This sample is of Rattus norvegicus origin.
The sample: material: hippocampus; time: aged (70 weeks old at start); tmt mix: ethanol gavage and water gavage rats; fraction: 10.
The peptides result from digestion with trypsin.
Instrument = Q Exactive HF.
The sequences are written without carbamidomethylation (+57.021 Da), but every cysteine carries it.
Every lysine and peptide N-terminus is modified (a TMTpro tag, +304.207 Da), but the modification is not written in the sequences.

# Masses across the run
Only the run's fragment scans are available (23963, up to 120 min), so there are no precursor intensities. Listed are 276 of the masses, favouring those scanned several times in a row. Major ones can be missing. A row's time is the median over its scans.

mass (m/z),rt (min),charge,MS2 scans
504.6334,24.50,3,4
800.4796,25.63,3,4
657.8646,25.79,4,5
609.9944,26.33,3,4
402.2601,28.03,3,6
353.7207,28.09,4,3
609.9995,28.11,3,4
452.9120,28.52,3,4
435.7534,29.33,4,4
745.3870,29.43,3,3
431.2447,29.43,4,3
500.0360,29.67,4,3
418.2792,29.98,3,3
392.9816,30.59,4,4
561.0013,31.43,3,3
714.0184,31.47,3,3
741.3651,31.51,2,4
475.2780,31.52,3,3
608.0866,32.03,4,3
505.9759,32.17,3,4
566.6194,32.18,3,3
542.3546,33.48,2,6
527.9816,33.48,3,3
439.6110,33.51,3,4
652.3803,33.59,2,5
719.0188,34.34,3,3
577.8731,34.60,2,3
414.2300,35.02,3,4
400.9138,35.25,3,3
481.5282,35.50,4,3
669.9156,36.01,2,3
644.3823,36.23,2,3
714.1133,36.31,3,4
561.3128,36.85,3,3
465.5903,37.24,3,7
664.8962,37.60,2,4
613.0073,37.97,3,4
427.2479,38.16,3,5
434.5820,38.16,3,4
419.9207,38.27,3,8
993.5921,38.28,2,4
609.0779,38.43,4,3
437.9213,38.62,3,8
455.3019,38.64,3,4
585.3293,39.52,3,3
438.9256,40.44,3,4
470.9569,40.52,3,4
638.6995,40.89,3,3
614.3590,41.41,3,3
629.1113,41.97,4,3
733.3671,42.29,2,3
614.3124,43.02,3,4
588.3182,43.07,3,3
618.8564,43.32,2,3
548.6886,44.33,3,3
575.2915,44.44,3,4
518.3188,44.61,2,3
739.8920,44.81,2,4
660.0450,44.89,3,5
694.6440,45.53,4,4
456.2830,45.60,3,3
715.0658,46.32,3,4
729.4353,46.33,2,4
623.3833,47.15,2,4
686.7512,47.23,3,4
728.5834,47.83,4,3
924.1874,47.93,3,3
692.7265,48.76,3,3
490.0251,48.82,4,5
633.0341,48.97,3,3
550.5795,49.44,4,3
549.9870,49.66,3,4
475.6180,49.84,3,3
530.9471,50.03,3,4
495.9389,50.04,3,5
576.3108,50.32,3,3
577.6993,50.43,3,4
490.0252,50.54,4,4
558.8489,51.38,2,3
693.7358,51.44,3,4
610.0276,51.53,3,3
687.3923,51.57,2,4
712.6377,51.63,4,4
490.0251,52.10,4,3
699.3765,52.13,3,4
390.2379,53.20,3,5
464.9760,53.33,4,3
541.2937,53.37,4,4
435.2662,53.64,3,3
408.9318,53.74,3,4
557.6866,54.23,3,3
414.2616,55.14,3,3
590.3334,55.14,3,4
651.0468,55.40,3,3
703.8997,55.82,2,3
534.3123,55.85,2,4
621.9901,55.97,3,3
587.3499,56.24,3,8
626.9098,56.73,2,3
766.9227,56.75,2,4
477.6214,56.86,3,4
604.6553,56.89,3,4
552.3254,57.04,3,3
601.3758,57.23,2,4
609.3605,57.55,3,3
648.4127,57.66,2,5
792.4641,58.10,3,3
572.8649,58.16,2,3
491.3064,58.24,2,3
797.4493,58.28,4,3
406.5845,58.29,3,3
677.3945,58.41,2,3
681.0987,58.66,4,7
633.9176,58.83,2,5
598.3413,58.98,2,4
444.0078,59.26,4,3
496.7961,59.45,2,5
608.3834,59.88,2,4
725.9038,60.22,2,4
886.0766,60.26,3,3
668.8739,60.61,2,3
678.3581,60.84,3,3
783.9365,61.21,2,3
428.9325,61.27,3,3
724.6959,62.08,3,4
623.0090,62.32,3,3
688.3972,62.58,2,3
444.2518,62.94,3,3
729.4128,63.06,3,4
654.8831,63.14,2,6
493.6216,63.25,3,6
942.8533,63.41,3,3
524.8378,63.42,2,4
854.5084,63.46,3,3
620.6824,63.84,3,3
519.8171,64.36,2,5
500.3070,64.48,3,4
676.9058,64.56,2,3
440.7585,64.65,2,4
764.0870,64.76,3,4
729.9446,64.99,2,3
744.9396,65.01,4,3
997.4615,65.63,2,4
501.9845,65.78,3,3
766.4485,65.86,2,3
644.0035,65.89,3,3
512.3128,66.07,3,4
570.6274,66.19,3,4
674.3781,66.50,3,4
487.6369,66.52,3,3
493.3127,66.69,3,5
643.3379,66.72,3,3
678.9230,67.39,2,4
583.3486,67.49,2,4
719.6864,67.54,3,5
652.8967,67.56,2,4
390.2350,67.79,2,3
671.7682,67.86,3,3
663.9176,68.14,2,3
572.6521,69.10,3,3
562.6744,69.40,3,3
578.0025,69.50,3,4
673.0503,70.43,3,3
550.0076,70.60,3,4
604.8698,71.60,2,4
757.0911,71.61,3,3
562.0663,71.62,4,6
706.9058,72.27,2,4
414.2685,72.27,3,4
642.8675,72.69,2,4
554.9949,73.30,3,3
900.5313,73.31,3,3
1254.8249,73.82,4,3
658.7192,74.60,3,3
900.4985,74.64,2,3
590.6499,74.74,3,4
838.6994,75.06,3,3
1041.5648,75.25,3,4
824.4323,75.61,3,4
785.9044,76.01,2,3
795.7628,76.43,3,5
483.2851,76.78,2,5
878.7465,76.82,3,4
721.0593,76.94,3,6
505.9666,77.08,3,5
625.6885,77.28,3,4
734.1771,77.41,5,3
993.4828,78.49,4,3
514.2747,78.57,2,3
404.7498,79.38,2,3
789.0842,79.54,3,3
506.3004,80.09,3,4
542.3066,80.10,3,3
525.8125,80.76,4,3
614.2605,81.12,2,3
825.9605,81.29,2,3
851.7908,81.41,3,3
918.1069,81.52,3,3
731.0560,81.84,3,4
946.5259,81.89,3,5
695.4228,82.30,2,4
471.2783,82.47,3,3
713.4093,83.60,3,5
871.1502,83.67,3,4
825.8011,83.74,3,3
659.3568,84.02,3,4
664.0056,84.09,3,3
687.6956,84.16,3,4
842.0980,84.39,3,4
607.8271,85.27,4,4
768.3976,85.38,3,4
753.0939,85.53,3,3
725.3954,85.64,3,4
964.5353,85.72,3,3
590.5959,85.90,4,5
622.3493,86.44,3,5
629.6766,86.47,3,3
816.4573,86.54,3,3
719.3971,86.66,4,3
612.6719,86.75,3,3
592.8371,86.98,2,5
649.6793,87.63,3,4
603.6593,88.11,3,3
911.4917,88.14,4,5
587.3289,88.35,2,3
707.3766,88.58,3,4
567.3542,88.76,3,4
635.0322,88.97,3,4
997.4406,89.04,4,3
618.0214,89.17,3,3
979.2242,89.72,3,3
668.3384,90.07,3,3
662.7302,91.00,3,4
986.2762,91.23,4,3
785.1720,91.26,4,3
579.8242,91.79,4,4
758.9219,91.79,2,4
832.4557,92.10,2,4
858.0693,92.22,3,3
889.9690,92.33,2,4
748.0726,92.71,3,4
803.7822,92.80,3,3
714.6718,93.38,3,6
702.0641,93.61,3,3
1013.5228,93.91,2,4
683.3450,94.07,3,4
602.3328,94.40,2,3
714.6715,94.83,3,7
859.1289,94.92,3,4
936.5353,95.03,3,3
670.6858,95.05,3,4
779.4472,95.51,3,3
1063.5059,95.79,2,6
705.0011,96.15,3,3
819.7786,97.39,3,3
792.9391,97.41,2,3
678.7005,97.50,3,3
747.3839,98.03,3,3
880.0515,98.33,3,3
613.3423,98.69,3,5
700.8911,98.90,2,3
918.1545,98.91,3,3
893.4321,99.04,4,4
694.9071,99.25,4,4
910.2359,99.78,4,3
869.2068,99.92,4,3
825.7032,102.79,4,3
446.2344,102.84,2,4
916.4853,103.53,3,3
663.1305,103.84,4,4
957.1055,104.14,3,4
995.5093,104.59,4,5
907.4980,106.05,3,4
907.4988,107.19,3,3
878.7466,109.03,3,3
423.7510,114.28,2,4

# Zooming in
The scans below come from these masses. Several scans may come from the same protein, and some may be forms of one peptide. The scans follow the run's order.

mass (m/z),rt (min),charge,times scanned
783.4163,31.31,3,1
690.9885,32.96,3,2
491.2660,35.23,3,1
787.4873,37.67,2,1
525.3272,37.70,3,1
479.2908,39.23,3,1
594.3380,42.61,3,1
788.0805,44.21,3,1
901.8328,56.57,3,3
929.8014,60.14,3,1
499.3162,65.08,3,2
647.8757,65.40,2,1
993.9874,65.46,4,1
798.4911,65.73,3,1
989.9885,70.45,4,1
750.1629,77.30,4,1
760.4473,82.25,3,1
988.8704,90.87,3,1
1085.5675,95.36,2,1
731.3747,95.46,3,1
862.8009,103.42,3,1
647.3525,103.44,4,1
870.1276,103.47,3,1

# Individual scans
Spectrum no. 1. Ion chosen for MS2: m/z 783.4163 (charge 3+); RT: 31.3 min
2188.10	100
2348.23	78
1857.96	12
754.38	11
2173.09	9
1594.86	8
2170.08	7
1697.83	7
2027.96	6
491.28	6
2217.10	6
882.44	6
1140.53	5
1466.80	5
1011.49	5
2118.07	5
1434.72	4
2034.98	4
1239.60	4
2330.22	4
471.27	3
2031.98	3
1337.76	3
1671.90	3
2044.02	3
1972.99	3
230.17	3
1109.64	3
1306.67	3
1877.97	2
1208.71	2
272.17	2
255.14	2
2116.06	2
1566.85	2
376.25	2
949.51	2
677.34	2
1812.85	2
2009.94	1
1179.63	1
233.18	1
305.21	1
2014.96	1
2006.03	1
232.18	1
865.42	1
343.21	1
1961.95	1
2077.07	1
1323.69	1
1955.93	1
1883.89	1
Possible identities:
1) ADGEKVEEQPGEQAPR [confident]
Annotation:
  272.17 y2
  343.21 y3
  471.27 y4
  754.38 y7
  882.44 y8
  1011.49 y9
  1140.53 y10
  1239.60 y11
  1671.90 y12
  1857.96 y14
  1972.99 y15
  376.25 b1
  491.28 b2
  677.34 b4
  1109.64 b5
  1208.71 b6
  1337.76 b7
  1466.80 b8
  1594.86 b9
  1877.97 b12
  2006.03 b13
  2077.07 b14
  255.14 y2-NH3
  865.42 y8-NH3
  2348.23 parent
  305.21 cleaved tag

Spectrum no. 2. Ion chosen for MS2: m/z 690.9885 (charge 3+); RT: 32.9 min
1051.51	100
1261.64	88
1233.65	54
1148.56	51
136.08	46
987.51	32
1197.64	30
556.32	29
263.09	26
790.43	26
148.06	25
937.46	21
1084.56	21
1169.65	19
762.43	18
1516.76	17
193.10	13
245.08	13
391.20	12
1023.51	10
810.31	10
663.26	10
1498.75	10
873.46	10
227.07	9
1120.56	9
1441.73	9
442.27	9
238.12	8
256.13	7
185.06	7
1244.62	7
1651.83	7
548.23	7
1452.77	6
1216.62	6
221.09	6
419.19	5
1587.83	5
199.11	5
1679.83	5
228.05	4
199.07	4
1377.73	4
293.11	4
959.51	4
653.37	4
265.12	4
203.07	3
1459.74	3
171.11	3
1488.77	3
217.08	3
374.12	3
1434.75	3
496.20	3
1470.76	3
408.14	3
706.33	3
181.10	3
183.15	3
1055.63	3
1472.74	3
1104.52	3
Possible identities:
1) HNPHM(+15.99)NPLPTGYEDE [probable]
Annotation:
  148.06 y1
  263.09 y2
  810.31 y7
  442.27 b1
  556.32 b2
  653.37 b3
  790.43 b4
  937.46 b5
  1051.51 b6
  1148.56 b7
  1261.64 b8
  1459.74 b10
  1516.76 b11
  1679.83 b12
  245.08 y2-H2O
  374.12 y3-H2O
  873.46 b5-CH4SO
  987.51 b6-CH4SO
  1084.56 b7-CH4SO
  1197.64 b8-CH4SO
  1244.62 b8-NH3
  1441.73 b10-H2O
  1452.77 b11-CH4SO
  1498.75 b11-H2O
  762.43 a4
  1023.51 a6
  1120.56 a7
  1233.65 a8
  1488.77 a11
  1651.83 a12
  171.11 int(PT-CO)
  181.10 int(PT-H2O)
  193.10 int(GY-CO)
  199.11 int(PT)
  221.09 int(GY)
  238.12 int(PTG-H2O)
  256.13 int(PTG)
  265.12 int(YE-CO)
  293.11 int(YE)
  408.14 int(YED)
  419.19 int(PTGY)
  496.20 int(NPHM(+15.99))
  548.23 int(PTGYE)
  663.26 int(PTGYED)
  706.33 int(PHM(+15.99)NPL)
  136.08 immonium Y

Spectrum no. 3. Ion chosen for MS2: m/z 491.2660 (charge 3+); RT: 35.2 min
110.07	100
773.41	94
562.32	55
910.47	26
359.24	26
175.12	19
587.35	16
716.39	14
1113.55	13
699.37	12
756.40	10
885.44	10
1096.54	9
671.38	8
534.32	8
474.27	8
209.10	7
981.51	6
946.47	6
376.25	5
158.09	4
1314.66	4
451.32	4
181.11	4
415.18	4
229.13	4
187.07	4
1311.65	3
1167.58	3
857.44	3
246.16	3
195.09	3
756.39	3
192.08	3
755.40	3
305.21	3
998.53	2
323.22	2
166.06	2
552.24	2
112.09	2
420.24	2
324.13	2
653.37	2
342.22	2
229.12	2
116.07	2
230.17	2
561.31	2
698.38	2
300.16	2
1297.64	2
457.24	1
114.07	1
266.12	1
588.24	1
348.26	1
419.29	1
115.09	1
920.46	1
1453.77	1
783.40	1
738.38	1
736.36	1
Possible identities:
1) ADAHGELDLAR [confident]
Annotation:
  175.12 y1
  246.16 y2
  359.24 y3
  474.27 y4
  587.35 y5
  716.39 y6
  773.41 y7
  910.47 y8
  981.51 y9
  1096.54 y10
  376.25 b1
  562.32 b3
  699.37 b4
  756.40 b5
  885.44 b6
  998.53 b7
  1113.55 b8
  158.09 y1-NH3
  229.13 y2-NH3
  342.22 y3-NH3
  457.24 y4-NH3
  698.38 y6-H2O
  755.40 y7-H2O
  756.39 y7-NH3
  348.26 a1
  534.32 a3
  671.38 a4
  857.44 a6
  181.11 int(AH-CO)
  187.07 int(DA)
  195.09 int(HG)
  209.10 int(AH)
  229.12 int(LD)
  266.12 int(AHG)
  300.16 int(GEL)
  324.13 int(DAH)
  415.18 int(GELD)
  110.07 immonium H
  112.09 immonium R-NH3
  305.21 cleaved tag

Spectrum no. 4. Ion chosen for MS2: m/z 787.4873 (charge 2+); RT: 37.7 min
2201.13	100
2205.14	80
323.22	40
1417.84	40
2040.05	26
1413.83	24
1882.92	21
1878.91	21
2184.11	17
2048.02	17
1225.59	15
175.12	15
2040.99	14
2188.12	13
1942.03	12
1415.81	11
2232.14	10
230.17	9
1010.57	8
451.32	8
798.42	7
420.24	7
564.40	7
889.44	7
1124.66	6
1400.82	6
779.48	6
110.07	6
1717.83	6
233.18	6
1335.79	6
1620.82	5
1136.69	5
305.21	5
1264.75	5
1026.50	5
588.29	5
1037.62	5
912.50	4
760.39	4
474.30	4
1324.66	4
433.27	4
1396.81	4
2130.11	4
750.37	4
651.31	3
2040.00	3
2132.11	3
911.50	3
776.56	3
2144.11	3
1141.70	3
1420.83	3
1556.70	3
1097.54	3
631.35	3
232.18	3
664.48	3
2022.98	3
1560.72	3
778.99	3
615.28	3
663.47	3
Possible identities:
1) QGGNHLVLK [probable]
Annotation:
  451.32 y1
  564.40 y2
  663.47 y3
  776.56 y4
  1141.70 y8
  433.27 b1
  798.42 b5
  911.50 b6
  1010.57 b7
  110.07 immonium H
  305.21 cleaved tag

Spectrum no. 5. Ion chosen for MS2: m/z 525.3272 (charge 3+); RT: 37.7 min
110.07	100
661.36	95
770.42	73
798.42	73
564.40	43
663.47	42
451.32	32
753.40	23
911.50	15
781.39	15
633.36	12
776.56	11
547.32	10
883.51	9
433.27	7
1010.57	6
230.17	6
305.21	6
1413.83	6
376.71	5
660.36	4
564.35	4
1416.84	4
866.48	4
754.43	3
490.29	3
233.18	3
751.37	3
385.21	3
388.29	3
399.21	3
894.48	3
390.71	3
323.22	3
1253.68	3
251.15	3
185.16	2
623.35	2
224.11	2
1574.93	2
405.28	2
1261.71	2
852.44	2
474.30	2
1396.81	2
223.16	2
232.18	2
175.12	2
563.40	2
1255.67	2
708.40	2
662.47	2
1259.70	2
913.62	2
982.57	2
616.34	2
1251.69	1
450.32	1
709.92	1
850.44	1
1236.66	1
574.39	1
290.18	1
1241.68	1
Same neutral mass as scan 4, at another charge and at about the same time. Shared peaks include scan 4's b1, b5, b6, b7, y1, y2, y3 and y4.
Possible identities:
1) QGGNHLVLK [confident]
Annotation:
  451.32 y1
  564.40 y2
  663.47 y3
  776.56 y4
  913.62 y5
  433.27 b1
  490.29 b2
  547.32 b3
  661.36 b4
  798.42 b5
  911.50 b6
  1010.57 b7
  781.39 b5-NH3
  390.71 b5-H2O²⁺
  894.48 b6-NH3
  405.28 a1
  633.36 a4
  770.42 a5
  883.51 a6
  982.57 a7
  223.16 int(HL-CO)
  251.15 int(HL)
  110.07 immonium H
  305.21 cleaved tag

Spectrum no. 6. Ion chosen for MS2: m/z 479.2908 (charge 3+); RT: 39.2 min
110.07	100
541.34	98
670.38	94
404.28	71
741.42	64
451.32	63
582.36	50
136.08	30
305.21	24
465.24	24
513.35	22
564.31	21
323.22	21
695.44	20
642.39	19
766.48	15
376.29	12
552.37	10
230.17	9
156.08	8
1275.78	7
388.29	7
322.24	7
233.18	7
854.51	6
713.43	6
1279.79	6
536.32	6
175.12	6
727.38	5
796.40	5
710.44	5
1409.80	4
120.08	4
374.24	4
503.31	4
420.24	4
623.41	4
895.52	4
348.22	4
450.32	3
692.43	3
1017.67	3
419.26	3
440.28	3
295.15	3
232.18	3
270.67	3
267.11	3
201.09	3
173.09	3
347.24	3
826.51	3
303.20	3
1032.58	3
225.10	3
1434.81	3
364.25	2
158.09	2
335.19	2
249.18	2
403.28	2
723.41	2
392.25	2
Possible identities:
1) VHEALMK [confident]
Annotation:
  451.32 y1
  582.36 y2
  695.44 y3
  348.22 y3²⁺
  766.48 y4
  895.52 y5
  1032.58 y6
  404.28 b1
  541.34 b2
  670.38 b3
  741.42 b4
  854.51 b5
  723.41 b4-H2O
  376.29 a1
  513.35 a2
  642.39 a3
  713.43 a4
  826.51 a5
  173.09 int(EA-CO)
  201.09 int(EA)
  267.11 int(HE)
  110.07 immonium H
  305.21 cleaved tag

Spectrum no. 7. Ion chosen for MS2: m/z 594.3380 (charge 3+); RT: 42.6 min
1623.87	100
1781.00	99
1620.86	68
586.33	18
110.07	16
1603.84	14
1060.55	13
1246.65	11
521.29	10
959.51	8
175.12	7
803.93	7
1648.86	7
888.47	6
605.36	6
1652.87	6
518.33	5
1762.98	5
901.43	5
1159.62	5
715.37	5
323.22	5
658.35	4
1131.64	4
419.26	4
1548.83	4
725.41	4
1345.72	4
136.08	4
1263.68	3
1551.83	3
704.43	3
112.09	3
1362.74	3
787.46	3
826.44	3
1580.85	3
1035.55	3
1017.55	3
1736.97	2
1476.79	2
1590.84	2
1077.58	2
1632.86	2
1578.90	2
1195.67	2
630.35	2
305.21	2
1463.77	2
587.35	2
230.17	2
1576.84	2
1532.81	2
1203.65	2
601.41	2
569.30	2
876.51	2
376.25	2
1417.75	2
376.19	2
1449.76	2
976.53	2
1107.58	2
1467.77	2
Possible identities:
1) NVSVTAYRPLGGSR [confident]
Annotation:
  175.12 y1
  376.19 y4
  586.33 y6
  976.53 y9
  1077.58 y10
  1263.68 y12
  1362.74 y13
  419.26 b1
  518.33 b2
  605.36 b3
  704.43 b4
  876.51 b6
  1195.67 b8
  569.30 y6-NH3
  725.41 y7-NH3
  888.47 y8-NH3
  959.51 y9-NH3
  1060.55 y10-NH3
  1159.62 y11-NH3
  1246.65 y12-NH3
  1345.72 y13-NH3
  587.35 b3-H2O
  787.46 b5-H2O
  1781.00 parent
  112.09 immonium R-NH3
  136.08 immonium Y
  305.21 cleaved tag

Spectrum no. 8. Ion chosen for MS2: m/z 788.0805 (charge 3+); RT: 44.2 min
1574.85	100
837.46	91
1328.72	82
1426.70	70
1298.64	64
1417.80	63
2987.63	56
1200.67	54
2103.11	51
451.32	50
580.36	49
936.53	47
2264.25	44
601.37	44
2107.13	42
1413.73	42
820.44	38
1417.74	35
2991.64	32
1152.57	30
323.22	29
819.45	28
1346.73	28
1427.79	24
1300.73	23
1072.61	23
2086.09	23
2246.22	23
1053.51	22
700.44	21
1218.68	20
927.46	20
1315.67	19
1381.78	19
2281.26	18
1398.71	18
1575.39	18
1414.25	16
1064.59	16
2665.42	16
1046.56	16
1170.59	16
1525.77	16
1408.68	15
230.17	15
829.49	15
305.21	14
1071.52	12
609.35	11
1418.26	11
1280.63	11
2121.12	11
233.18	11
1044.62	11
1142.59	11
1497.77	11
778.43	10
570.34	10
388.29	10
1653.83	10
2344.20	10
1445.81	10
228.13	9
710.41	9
Possible identities: no reliable match

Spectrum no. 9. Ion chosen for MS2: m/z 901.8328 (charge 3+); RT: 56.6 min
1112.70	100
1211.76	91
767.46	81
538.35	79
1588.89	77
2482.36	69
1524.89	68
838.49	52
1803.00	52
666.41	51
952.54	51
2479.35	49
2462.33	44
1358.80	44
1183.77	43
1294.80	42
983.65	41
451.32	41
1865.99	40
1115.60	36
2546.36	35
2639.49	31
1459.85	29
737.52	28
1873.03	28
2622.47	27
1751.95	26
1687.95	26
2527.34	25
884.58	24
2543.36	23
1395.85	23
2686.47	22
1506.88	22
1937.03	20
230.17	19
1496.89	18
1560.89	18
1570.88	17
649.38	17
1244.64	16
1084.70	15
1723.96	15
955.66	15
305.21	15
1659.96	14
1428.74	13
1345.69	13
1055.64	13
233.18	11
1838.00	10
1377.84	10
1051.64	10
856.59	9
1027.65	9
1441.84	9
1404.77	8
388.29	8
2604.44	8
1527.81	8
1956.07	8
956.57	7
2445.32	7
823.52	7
Possible identities:
1) KFVEVM(+15.99)TEYNATQSK [confident]
Annotation:
  451.32 y1
  538.35 y2
  666.41 y3
  767.46 y4
  838.49 y5
  952.54 y6
  1115.60 y7
  1244.64 y8
  1345.69 y9
  737.52 b1
  884.58 b2
  983.65 b3
  1112.70 b4
  1211.76 b5
  1358.80 b6
  1459.85 b7
  1588.89 b8
  1751.95 b9
  1865.99 b10
  1937.03 b11
  649.38 y3-NH3
  1428.74 y10-CH4SO
  1527.81 y11-CH4SO
  1294.80 b6-CH4SO
  1395.85 b7-CH4SO
  1441.84 b7-H2O
  1524.89 b8-CH4SO
  1570.88 b8-H2O
  1687.95 b9-CH4SO
  1873.03 b11-CH4SO
  856.59 a2
  955.66 a3
  1084.70 a4
  1183.77 a5
  1560.89 a8
  1723.96 a9
  1838.00 a10
  305.21 cleaved tag

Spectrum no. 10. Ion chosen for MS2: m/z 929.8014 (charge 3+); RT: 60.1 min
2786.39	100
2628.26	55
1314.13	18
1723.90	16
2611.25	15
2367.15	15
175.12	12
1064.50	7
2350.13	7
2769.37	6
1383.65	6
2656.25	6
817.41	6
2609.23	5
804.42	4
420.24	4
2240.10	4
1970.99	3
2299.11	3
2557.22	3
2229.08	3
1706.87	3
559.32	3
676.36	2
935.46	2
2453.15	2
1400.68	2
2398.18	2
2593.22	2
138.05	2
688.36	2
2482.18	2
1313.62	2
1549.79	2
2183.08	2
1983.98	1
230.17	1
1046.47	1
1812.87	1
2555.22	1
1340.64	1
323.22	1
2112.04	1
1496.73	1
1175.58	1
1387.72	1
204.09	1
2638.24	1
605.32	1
Possible identities:
1) DQGAQMEPLLPTRNDEEAVVDR [confident]
Annotation:
  175.12 y1
  559.32 y5
  688.36 y6
  817.41 y7
  1046.47 y9
  1400.68 y12
  1723.90 y15
  1983.98 y17
  2112.04 y18
  2183.08 y19
  2240.10 y20
  420.24 b1
  605.32 b3
  676.36 b4
  804.42 b5
  935.46 b6
  1064.50 b7
  1387.72 b10
  1970.99 b15
  2229.08 b17
  1383.65 y12-NH3
  1496.73 y13-NH3
  1706.87 y15-NH3
  2350.13 y21-H2O
  1175.58 y21-H2O²⁺

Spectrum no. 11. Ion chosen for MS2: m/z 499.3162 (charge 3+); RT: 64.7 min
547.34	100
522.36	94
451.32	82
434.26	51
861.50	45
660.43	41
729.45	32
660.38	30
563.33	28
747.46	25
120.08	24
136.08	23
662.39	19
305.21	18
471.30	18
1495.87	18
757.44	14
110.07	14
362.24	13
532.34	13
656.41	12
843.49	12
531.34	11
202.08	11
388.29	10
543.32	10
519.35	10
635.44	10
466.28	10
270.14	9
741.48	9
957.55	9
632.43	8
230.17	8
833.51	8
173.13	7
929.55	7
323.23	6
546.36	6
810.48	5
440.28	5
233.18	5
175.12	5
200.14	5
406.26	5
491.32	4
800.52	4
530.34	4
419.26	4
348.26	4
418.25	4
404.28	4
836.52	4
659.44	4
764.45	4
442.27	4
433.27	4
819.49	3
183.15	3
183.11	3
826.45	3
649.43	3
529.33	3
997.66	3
Possible identities:
1) EIISNLAK [confident]
Annotation:
  451.32 y1
  522.36 y2
  635.44 y3
  836.52 y5
  434.26 b1
  547.34 b2
  660.43 b3
  747.46 b4
  861.50 b5
  819.49 y5-NH3
  529.33 b2-H2O
  729.45 b4-H2O
  843.49 b5-H2O
  957.55 b6-NH3
  406.26 a1
  519.35 a2
  632.43 a3
  833.51 a5
  202.08 int(SN)
  305.21 cleaved tag
Probably co-isolated: NLPLPPPPPPR [z=3] - y1 175.12, y4 466.28, b2 532.34, y5 563.33, y6 660.38, y7 757.44

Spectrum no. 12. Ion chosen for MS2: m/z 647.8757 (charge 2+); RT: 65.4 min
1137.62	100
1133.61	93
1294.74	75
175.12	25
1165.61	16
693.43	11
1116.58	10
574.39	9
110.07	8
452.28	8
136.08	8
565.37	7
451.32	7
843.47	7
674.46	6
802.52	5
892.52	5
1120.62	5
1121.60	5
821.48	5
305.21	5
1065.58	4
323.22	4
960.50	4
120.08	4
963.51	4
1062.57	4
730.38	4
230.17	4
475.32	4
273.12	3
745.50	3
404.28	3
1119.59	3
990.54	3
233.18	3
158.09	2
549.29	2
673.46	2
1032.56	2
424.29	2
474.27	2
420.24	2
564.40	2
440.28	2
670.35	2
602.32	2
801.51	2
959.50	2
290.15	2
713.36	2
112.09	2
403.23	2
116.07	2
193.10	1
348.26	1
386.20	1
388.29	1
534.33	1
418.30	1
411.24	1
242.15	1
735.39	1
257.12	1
Possible identities:
1) FLQQALDR [confident]
Annotation:
  175.12 y1
  290.15 y2
  403.23 y3
  474.27 y4
  602.32 y5
  730.38 y6
  843.47 y7
  452.28 b1
  565.37 b2
  693.43 b3
  821.48 b4
  892.52 b5
  158.09 y1-NH3
  273.12 y2-NH3
  386.20 y3-NH3
  713.36 y6-NH3
  424.29 a1
  1294.74 parent
  112.09 immonium R-NH3
  120.08 immonium F
  305.21 cleaved tag

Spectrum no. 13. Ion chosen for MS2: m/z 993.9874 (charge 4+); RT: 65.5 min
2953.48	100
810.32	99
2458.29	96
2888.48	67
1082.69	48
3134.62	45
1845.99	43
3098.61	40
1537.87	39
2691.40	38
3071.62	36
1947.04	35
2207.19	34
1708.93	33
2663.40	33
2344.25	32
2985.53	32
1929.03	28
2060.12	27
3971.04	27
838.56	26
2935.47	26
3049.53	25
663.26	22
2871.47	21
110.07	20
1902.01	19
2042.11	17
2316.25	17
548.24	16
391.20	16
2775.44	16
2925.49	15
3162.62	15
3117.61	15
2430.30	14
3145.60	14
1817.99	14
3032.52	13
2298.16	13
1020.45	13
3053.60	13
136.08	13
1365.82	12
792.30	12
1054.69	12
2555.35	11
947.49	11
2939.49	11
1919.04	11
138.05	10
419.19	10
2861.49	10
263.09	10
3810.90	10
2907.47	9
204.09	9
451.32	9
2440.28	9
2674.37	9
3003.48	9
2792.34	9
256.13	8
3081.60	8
Relative to scan 2, this peptide measures about 1901.98 Da heavier. Shared peaks include scan 2's y2 and y7. Shifted by that mass: that scan's b1 to 2344.25 (b15 here), b2 to 2458.29 (b16 here), b3 to 2555.35 (b17 here), b6 to 2953.48 (b20 here).
Possible identities:
1) TKPFPWGDGNHTLFHNPHM(+15.99)NPLPTGYEDE [confident]
Annotation:
  263.09 y2
  810.32 y7
  1020.45 y9
  838.56 b2
  1082.69 b4
  1365.82 b6
  1537.87 b8
  1708.93 b10
  1845.99 b11
  1947.04 b12
  2060.12 b13
  2207.19 b14
  2344.25 b15
  2458.29 b16
  2555.35 b17
  2953.48 b20
  792.30 y7-H2O
  1929.03 b12-H2O
  2042.11 b13-H2O
  2440.28 b16-H2O
  2674.37 b18-H2O
  2775.44 b19-CH4SO
  2935.47 b20-H2O
  3032.52 b21-H2O
  3145.60 b22-H2O
  1054.69 a4
  1817.99 a11
  1919.04 a12
  2316.25 a15
  2430.30 a16
  2925.49 a20
  256.13 int(PTG)
  419.19 int(PTGY)
  548.24 int(PTGYE)
  663.26 int(PTGYED)
  110.07 immonium H
  136.08 immonium Y

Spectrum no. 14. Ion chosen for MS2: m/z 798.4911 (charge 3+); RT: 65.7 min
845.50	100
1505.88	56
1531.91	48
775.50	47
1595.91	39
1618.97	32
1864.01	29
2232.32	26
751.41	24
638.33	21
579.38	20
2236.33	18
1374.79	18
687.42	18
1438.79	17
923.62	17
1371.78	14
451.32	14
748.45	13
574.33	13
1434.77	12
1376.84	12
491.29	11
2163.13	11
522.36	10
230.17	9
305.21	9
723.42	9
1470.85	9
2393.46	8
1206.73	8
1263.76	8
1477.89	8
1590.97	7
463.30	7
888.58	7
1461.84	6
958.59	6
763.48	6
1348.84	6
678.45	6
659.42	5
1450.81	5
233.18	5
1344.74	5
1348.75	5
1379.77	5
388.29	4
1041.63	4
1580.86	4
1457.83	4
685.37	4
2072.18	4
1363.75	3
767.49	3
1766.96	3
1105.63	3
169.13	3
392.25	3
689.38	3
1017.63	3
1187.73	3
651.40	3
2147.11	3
Possible identities:
1) SVKPGEGLELPVGAK [confident]
Annotation:
  451.32 y1
  522.36 y2
  579.38 y3
  678.45 y4
  775.50 y5
  888.58 y6
  1017.63 y7
  1187.73 y9
  1470.85 y12
  392.25 b1
  923.62 b3
  1206.73 b6
  1263.76 b7
  1376.84 b8
  1505.88 b9
  1618.97 b10
  1348.84 a8
  1477.89 a9
  1590.97 a10
  2393.46 parent
  305.21 cleaved tag
Probably co-isolated: WM(+15.99)IPPEAK [z=2] - b2 638.33, y3 651.40, y4 748.45, b3 751.41, y5 845.50, y6 958.59, y7 1105.63

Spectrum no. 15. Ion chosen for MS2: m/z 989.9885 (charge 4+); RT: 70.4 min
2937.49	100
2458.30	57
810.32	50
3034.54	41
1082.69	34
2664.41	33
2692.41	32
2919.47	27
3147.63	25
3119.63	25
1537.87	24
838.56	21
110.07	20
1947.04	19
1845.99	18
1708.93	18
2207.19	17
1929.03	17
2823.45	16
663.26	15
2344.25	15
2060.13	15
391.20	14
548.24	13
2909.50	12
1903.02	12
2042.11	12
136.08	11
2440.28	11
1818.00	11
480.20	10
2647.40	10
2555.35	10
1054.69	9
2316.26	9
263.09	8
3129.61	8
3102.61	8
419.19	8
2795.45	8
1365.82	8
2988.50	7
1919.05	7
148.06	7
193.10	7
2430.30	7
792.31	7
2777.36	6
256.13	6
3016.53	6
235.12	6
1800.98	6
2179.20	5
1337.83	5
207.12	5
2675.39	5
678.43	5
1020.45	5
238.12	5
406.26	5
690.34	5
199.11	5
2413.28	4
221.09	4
Compared with scan 13, this peptide measures about 16.00 Da lighter. Recurring here: scan 13's b13, b14, b15, b16, b17, y2, y7 and y9. Moved by the same mass: that scan's b20 to 2937.49.
Possible identities:
1) TKPFPWGDGNHTLFHNPHMNPLPTGYEDE [confident]
Annotation:
  148.06 y1
  263.09 y2
  810.32 y7
  1020.45 y9
  406.26 b1
  838.56 b2
  1082.69 b4
  1365.82 b6
  1537.87 b8
  1708.93 b10
  1845.99 b11
  1947.04 b12
  2060.13 b13
  2207.19 b14
  2344.25 b15
  2458.30 b16
  2555.35 b17
  2692.41 b18
  2823.45 b19
  2937.49 b20
  3034.54 b21
  3147.63 b22
  792.31 y7-H2O
  1929.03 b12-H2O
  2042.11 b13-H2O
  2440.28 b16-H2O
  2675.39 b18-NH3
  2919.47 b20-H2O
  3016.53 b21-H2O
  3129.61 b22-H2O
  1054.69 a4
  1337.83 a6
  1818.00 a11
  1919.05 a12
  2179.20 a14
  2316.26 a15
  2430.30 a16
  2664.41 a18
  2795.45 a19
  2909.50 a20
  3119.63 a22
  193.10 int(GY-CO)
  199.11 int(PT)
  207.12 int(PH-CO)
  221.09 int(GY)
  235.12 int(PH)
  238.12 int(PTG-H2O)
  256.13 int(PTG)
  419.19 int(PTGY)
  480.20 int(NPHM)
  548.24 int(PTGYE)
  663.26 int(PTGYED)
  690.34 int(PHMNPL)
  110.07 immonium H
  136.08 immonium Y

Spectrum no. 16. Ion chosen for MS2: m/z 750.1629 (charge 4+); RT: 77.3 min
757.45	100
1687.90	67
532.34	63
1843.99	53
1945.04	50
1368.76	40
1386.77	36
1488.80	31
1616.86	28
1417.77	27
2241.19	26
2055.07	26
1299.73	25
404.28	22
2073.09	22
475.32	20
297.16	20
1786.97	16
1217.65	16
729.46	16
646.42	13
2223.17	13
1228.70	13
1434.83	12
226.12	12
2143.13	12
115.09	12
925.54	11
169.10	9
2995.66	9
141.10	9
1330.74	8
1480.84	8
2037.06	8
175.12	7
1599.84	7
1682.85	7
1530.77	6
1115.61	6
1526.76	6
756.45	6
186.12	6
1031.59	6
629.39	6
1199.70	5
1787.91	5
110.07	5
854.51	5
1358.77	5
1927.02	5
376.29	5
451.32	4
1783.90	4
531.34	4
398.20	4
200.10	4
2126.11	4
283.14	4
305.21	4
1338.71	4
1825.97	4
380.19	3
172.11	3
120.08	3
Possible identities: no confident match

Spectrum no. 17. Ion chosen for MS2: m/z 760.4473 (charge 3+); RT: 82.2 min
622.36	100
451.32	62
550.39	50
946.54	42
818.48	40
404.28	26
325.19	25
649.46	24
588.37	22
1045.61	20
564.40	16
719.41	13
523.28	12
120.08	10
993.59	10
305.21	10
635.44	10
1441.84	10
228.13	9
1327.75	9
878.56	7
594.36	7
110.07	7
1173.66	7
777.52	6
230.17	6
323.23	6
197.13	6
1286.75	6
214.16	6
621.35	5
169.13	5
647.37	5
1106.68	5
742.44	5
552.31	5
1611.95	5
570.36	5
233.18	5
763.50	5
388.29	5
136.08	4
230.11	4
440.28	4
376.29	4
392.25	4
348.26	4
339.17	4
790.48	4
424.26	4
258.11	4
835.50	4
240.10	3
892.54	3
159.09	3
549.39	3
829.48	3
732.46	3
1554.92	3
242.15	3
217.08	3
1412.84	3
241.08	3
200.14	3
Possible identities:
1) SMVPVQVQLDTQVVK [confident]
Annotation:
  451.32 y1
  550.39 y2
  649.46 y3
  777.52 y4
  878.56 y5
  993.59 y6
  1106.68 y7
  392.25 b1
  523.28 b2
  622.36 b3
  719.41 b4
  818.48 b5
  946.54 b6
  1045.61 b7
  1173.66 b8
  1286.75 b9
  594.36 a3
  790.48 a5
  169.13 int(VP-CO)
  197.13 int(VP)
  200.14 int(VQ-CO)
  214.16 int(QL-CO)
  217.08 int(DT)
  228.13 int(VQ)
  230.11 int(TQ)
  242.15 int(QL)
  325.19 int(PVQ)
  424.26 int(VPVQ)
  552.31 int(PVQVQ)
  305.21 cleaved tag
Probably co-isolated: VPSPGSSEDDLQEEEQLEQAIK [z=4] - y2 564.40, b3 588.37, y3 635.44, b5 742.44, y4 763.50, b6 829.48, y5 892.54

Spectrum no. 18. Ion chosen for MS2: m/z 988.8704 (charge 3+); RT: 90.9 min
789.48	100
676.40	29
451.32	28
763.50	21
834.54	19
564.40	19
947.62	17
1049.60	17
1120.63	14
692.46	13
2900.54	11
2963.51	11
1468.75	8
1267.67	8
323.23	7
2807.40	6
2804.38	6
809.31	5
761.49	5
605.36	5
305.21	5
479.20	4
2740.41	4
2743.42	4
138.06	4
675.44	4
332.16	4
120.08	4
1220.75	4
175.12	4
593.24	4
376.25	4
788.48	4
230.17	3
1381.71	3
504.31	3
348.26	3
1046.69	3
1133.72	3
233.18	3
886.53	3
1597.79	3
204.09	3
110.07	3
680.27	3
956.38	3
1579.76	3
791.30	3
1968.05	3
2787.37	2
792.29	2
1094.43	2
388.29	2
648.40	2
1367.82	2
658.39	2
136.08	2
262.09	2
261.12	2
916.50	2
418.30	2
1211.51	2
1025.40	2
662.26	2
Possible identities:
1) AQTALPYAM(+15.99)NSEFSSVLAAQLK [confident]
Annotation:
  451.32 y1
  564.40 y2
  692.46 y3
  763.50 y4
  834.54 y5
  947.62 y6
  1046.69 y7
  1133.72 y8
  1220.75 y9
  1367.82 y10
  376.25 b1
  504.31 b2
  605.36 b3
  676.40 b4
  789.48 b5
  886.53 b6
  1049.60 b7
  1120.63 b8
  1267.67 b9
  1381.71 b10
  1468.75 b11
  1597.79 b12
  675.44 y3-NH3
  658.39 b4-H2O
  1579.76 b12-H2O
  348.26 a1
  648.40 a4
  761.49 a5
  261.12 int(PY)
  262.09 int(M(+15.99)N)
  332.16 int(PYA)
  479.20 int(PYAM(+15.99))
  593.24 int(PYAM(+15.99)N)
  680.27 int(PYAM(+15.99)NS)
  120.08 immonium F
  136.08 immonium Y
  305.21 cleaved tag

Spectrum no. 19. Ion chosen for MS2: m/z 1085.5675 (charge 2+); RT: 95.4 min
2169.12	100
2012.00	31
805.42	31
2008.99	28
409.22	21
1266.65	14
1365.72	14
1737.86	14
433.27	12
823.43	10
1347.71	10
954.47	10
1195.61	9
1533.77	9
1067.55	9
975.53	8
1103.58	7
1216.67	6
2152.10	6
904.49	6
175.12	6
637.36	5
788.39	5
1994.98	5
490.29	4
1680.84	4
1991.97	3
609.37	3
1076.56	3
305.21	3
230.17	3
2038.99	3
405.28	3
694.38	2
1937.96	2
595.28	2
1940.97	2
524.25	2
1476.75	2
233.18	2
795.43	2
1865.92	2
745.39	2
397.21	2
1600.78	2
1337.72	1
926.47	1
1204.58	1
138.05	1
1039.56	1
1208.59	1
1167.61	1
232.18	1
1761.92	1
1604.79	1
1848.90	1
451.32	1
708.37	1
Possible identities:
1) QGFGEMLQAVPLADSFR [confident]
Annotation:
  175.12 y1
  409.22 y3
  524.25 y4
  595.28 y5
  708.37 y6
  805.42 y7
  904.49 y8
  975.53 y9
  1103.58 y10
  1216.67 y11
  1347.71 y12
  1476.75 y13
  1533.77 y14
  1680.84 y15
  1737.86 y16
  433.27 b1
  490.29 b2
  637.36 b3
  694.38 b4
  823.43 b5
  954.47 b6
  1067.55 b7
  1195.61 b8
  1266.65 b9
  1365.72 b10
  1761.92 b14
  788.39 y7-NH3
  405.28 a1
  609.37 a3
  795.43 a5
  926.47 a6
  1039.56 a7
  1167.61 a8
  1337.72 a10
  1076.56 parent-H2O²⁺
  397.21 int(PLAD)
  305.21 cleaved tag

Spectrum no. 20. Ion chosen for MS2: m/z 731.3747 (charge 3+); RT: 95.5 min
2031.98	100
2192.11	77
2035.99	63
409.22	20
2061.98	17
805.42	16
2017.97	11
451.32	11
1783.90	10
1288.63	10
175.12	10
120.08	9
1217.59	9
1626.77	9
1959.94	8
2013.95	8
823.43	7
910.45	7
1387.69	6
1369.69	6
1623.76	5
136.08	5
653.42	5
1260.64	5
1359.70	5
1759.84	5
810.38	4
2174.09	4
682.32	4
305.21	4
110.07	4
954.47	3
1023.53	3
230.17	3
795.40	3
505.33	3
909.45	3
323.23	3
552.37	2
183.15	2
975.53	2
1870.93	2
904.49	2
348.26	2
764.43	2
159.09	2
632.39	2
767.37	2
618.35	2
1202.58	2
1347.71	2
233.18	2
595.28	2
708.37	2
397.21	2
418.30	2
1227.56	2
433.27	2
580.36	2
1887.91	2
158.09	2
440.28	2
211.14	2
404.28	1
Against scan 19, the neutral mass is about 21.98 Da heavier. The peaks in common include that scan's y1, y3, y5, y6, y7, y8, y9 and y12. Moved by the same mass: scan 19's b8 to 1217.59, b9 to 1288.63, b10 to 1387.69, b14 to 1783.90, y16 to 1759.84.
Possible identities:
1) QGFGEMLQAVPLADSFR with a sodium ion in place of a proton (+21.982 Da) (unlocalised) [probable]
Annotation:
  175.12 y1
  409.22 y3
  595.28 y5
  708.37 y6
  805.42 y7
  904.49 y8
  975.53 y9
  1347.71 y12
  1759.84 y16
  433.27 b1
  1217.59 b8
  1288.63 b9
  1387.69 b10
  1783.90 b14
  1870.93 b15
  158.09 y1-NH3
  1369.69 b10-H2O
  1260.64 a9
  1359.70 a10
  2192.11 parent
  397.21 int(PLAD)
  120.08 immonium F
  305.21 cleaved tag

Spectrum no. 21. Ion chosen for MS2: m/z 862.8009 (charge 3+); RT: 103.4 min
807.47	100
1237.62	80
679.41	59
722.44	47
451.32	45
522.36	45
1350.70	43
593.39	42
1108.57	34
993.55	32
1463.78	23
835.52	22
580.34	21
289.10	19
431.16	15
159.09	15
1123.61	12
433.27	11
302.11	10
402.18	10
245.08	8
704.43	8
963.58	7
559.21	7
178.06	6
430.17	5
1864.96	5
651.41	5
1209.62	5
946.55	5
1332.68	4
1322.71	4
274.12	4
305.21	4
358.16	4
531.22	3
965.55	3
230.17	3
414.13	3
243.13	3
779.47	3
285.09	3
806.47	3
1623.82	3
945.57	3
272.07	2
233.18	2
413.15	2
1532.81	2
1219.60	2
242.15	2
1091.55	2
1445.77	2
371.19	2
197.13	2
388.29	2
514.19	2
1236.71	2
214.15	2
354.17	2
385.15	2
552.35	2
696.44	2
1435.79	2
Possible identities:
1) QFVQWDELLCQLEAAK [confident]
Annotation:
  451.32 y1
  522.36 y2
  593.39 y3
  722.44 y4
  835.52 y5
  963.58 y6
  1123.61 y7
  433.27 b1
  580.34 b2
  679.41 b3
  807.47 b4
  993.55 b5
  1108.57 b6
  1237.62 b7
  1350.70 b8
  1463.78 b9
  1623.82 b10
  1864.96 b12
  704.43 y4-H2O
  945.57 y6-H2O
  946.55 y6-NH3
  1091.55 b6-NH3
  1219.60 b7-H2O
  1332.68 b8-H2O
  1445.77 b9-H2O
  552.35 a2
  651.41 a3
  779.47 a4
  965.55 a5
  1209.62 a7
  1322.71 a8
  1435.79 a9
  214.15 int(QL-CO)
  242.15 int(QL)
  243.13 int(EL)
  245.08 int(DE)
  274.12 int(LC)
  289.10 int(CQ)
  302.11 int(WD)
  358.16 int(DEL)
  371.19 int(QLE)
  402.18 int(LCQ)
  413.15 int(WDE-H2O)
  430.17 int(QWD)
  431.16 int(WDE)
  531.22 int(CQLE)
  559.21 int(QWDE)
  159.09 immonium W
  305.21 cleaved tag

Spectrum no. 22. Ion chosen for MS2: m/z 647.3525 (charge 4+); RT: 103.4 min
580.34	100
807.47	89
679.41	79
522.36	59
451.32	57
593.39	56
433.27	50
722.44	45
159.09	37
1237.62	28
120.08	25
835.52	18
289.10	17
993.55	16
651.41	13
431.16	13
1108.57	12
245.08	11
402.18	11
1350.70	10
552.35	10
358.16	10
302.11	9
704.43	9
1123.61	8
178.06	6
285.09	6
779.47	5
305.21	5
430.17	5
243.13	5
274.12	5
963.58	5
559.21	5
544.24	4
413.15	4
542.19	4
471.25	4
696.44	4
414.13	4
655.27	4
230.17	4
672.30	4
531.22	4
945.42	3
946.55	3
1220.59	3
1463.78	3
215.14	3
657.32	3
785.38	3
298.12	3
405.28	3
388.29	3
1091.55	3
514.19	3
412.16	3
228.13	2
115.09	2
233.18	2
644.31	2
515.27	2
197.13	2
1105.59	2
The same neutral mass as scan 21, at another charge and at about the same time. Shared peaks include scan 21's b9, y1, y2, y3, y4, y5, y6 and y7.
Possible identities:
1) QFVQWDELLCQLEAAK [confident]
Annotation:
  451.32 y1
  522.36 y2
  593.39 y3
  722.44 y4
  835.52 y5
  963.58 y6
  1123.61 y7
  433.27 b1
  580.34 b2
  679.41 b3
  807.47 b4
  993.55 b5
  1108.57 b6
  1237.62 b7
  1350.70 b8
  1463.78 b9
  704.43 y4-H2O
  946.55 y6-NH3
  1091.55 b6-NH3
  1220.59 b7-NH3
  405.28 a1
  552.35 a2
  651.41 a3
  779.47 a4
  215.14 int(EL-CO)
  228.13 int(VQ)
  243.13 int(EL)
  245.08 int(DE)
  274.12 int(LC)
  289.10 int(CQ)
  302.11 int(WD)
  358.16 int(DEL)
  402.18 int(LCQ)
  413.15 int(WDE-H2O)
  430.17 int(QWD)
  431.16 int(WDE)
  471.25 int(DELL)
  515.27 int(LLCQ)
  531.22 int(CQLE)
  544.24 int(WDEL)
  559.21 int(QWDE)
  120.08 immonium F
  159.09 immonium W
  305.21 cleaved tag

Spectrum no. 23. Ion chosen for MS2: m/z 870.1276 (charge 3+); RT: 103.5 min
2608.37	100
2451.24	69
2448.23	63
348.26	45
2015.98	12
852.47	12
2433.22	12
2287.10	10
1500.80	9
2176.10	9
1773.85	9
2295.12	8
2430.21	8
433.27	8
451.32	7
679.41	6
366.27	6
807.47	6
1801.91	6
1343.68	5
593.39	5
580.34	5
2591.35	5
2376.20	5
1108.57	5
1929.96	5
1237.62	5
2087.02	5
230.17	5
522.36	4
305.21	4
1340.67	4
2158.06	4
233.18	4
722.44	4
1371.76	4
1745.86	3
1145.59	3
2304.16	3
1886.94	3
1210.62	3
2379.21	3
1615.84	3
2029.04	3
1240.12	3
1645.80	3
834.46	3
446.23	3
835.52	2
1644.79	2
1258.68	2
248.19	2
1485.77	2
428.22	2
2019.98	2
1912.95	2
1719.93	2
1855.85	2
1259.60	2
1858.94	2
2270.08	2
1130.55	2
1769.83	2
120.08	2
Possible identities: unidentified

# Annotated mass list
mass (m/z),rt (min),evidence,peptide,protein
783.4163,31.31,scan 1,ADGEKVEEQPGEQAPR,Hdgfl2
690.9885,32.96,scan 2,HNPHM(+15.99)NPLPTGYEDE,Cox6a1
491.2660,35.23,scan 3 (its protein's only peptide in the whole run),ADAHGELDLAR,Acot1 (rests on one peptide)
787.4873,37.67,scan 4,QGGNHLVLK,Shank2
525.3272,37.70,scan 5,QGGNHLVLK,Shank2
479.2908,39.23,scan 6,VHEALMK,Slc4a10
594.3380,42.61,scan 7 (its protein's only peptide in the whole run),NVSVTAYRPLGGSR,Akr1e2 (rests on one peptide)
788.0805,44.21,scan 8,unlabelled,-
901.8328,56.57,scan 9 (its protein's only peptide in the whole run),KFVEVM(+15.99)TEYNATQSK,Stx1b (rests on one peptide)
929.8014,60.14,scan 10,DQGAQMEPLLPTRNDEEAVVDR,Slc4a10
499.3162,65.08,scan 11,EIISNLAK,Sf3b1
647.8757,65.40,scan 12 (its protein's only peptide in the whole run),FLQQALDR,Znf148 (rests on one peptide)
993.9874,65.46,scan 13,TKPFPWGDGNHTLFHNPHM(+15.99)NPLPTGYEDE,Cox6a1
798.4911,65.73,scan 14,SVKPGEGLELPVGAK,Shank2
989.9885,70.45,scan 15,TKPFPWGDGNHTLFHNPHMNPLPTGYEDE,Cox6a1
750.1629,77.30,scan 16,unlabelled,-
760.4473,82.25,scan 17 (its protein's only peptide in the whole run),SMVPVQVQLDTQVVK,Rcc1 (rests on one peptide)
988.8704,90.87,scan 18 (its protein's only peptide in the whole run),AQTALPYAM(+15.99)NSEFSSVLAAQLK,Vamp7 (rests on one peptide)
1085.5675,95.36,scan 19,QGFGEMLQAVPLADSFR,Apex1
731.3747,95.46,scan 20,QGFGEMLQAVPLADSFR with a sodium ion in place of a proton (+21.982 Da); the site is not settled,Apex1
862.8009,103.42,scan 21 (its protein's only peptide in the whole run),QFVQWDELLCQLEAAK,Dctn3 (rests on one peptide)
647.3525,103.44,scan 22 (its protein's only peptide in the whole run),QFVQWDELLCQLEAAK,Dctn3 (rests on one peptide)
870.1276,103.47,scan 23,unlabelled,-

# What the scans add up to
- Scans 2, 13 and 15: 2 peptides of Cytochrome c oxidase subunit 6A1, mitochondrial (Cox6a1, P10818). These scans cover residues 83-111 of its 111 residues.
- Scans 4, 5 and 14: 2 peptides of SH3 and multiple ankyrin repeat domains protein 2 (Shank2, Q9QX74). These scans cover residues 329-337 and 1264-1278 of its 1474 residues.
- Scans 6 and 10: 2 peptides of Sodium-driven chloride bicarbonate exchanger (Slc4a10, Q80ZA5). These scans cover residues 5-26 and 213-219 of its 1117 residues.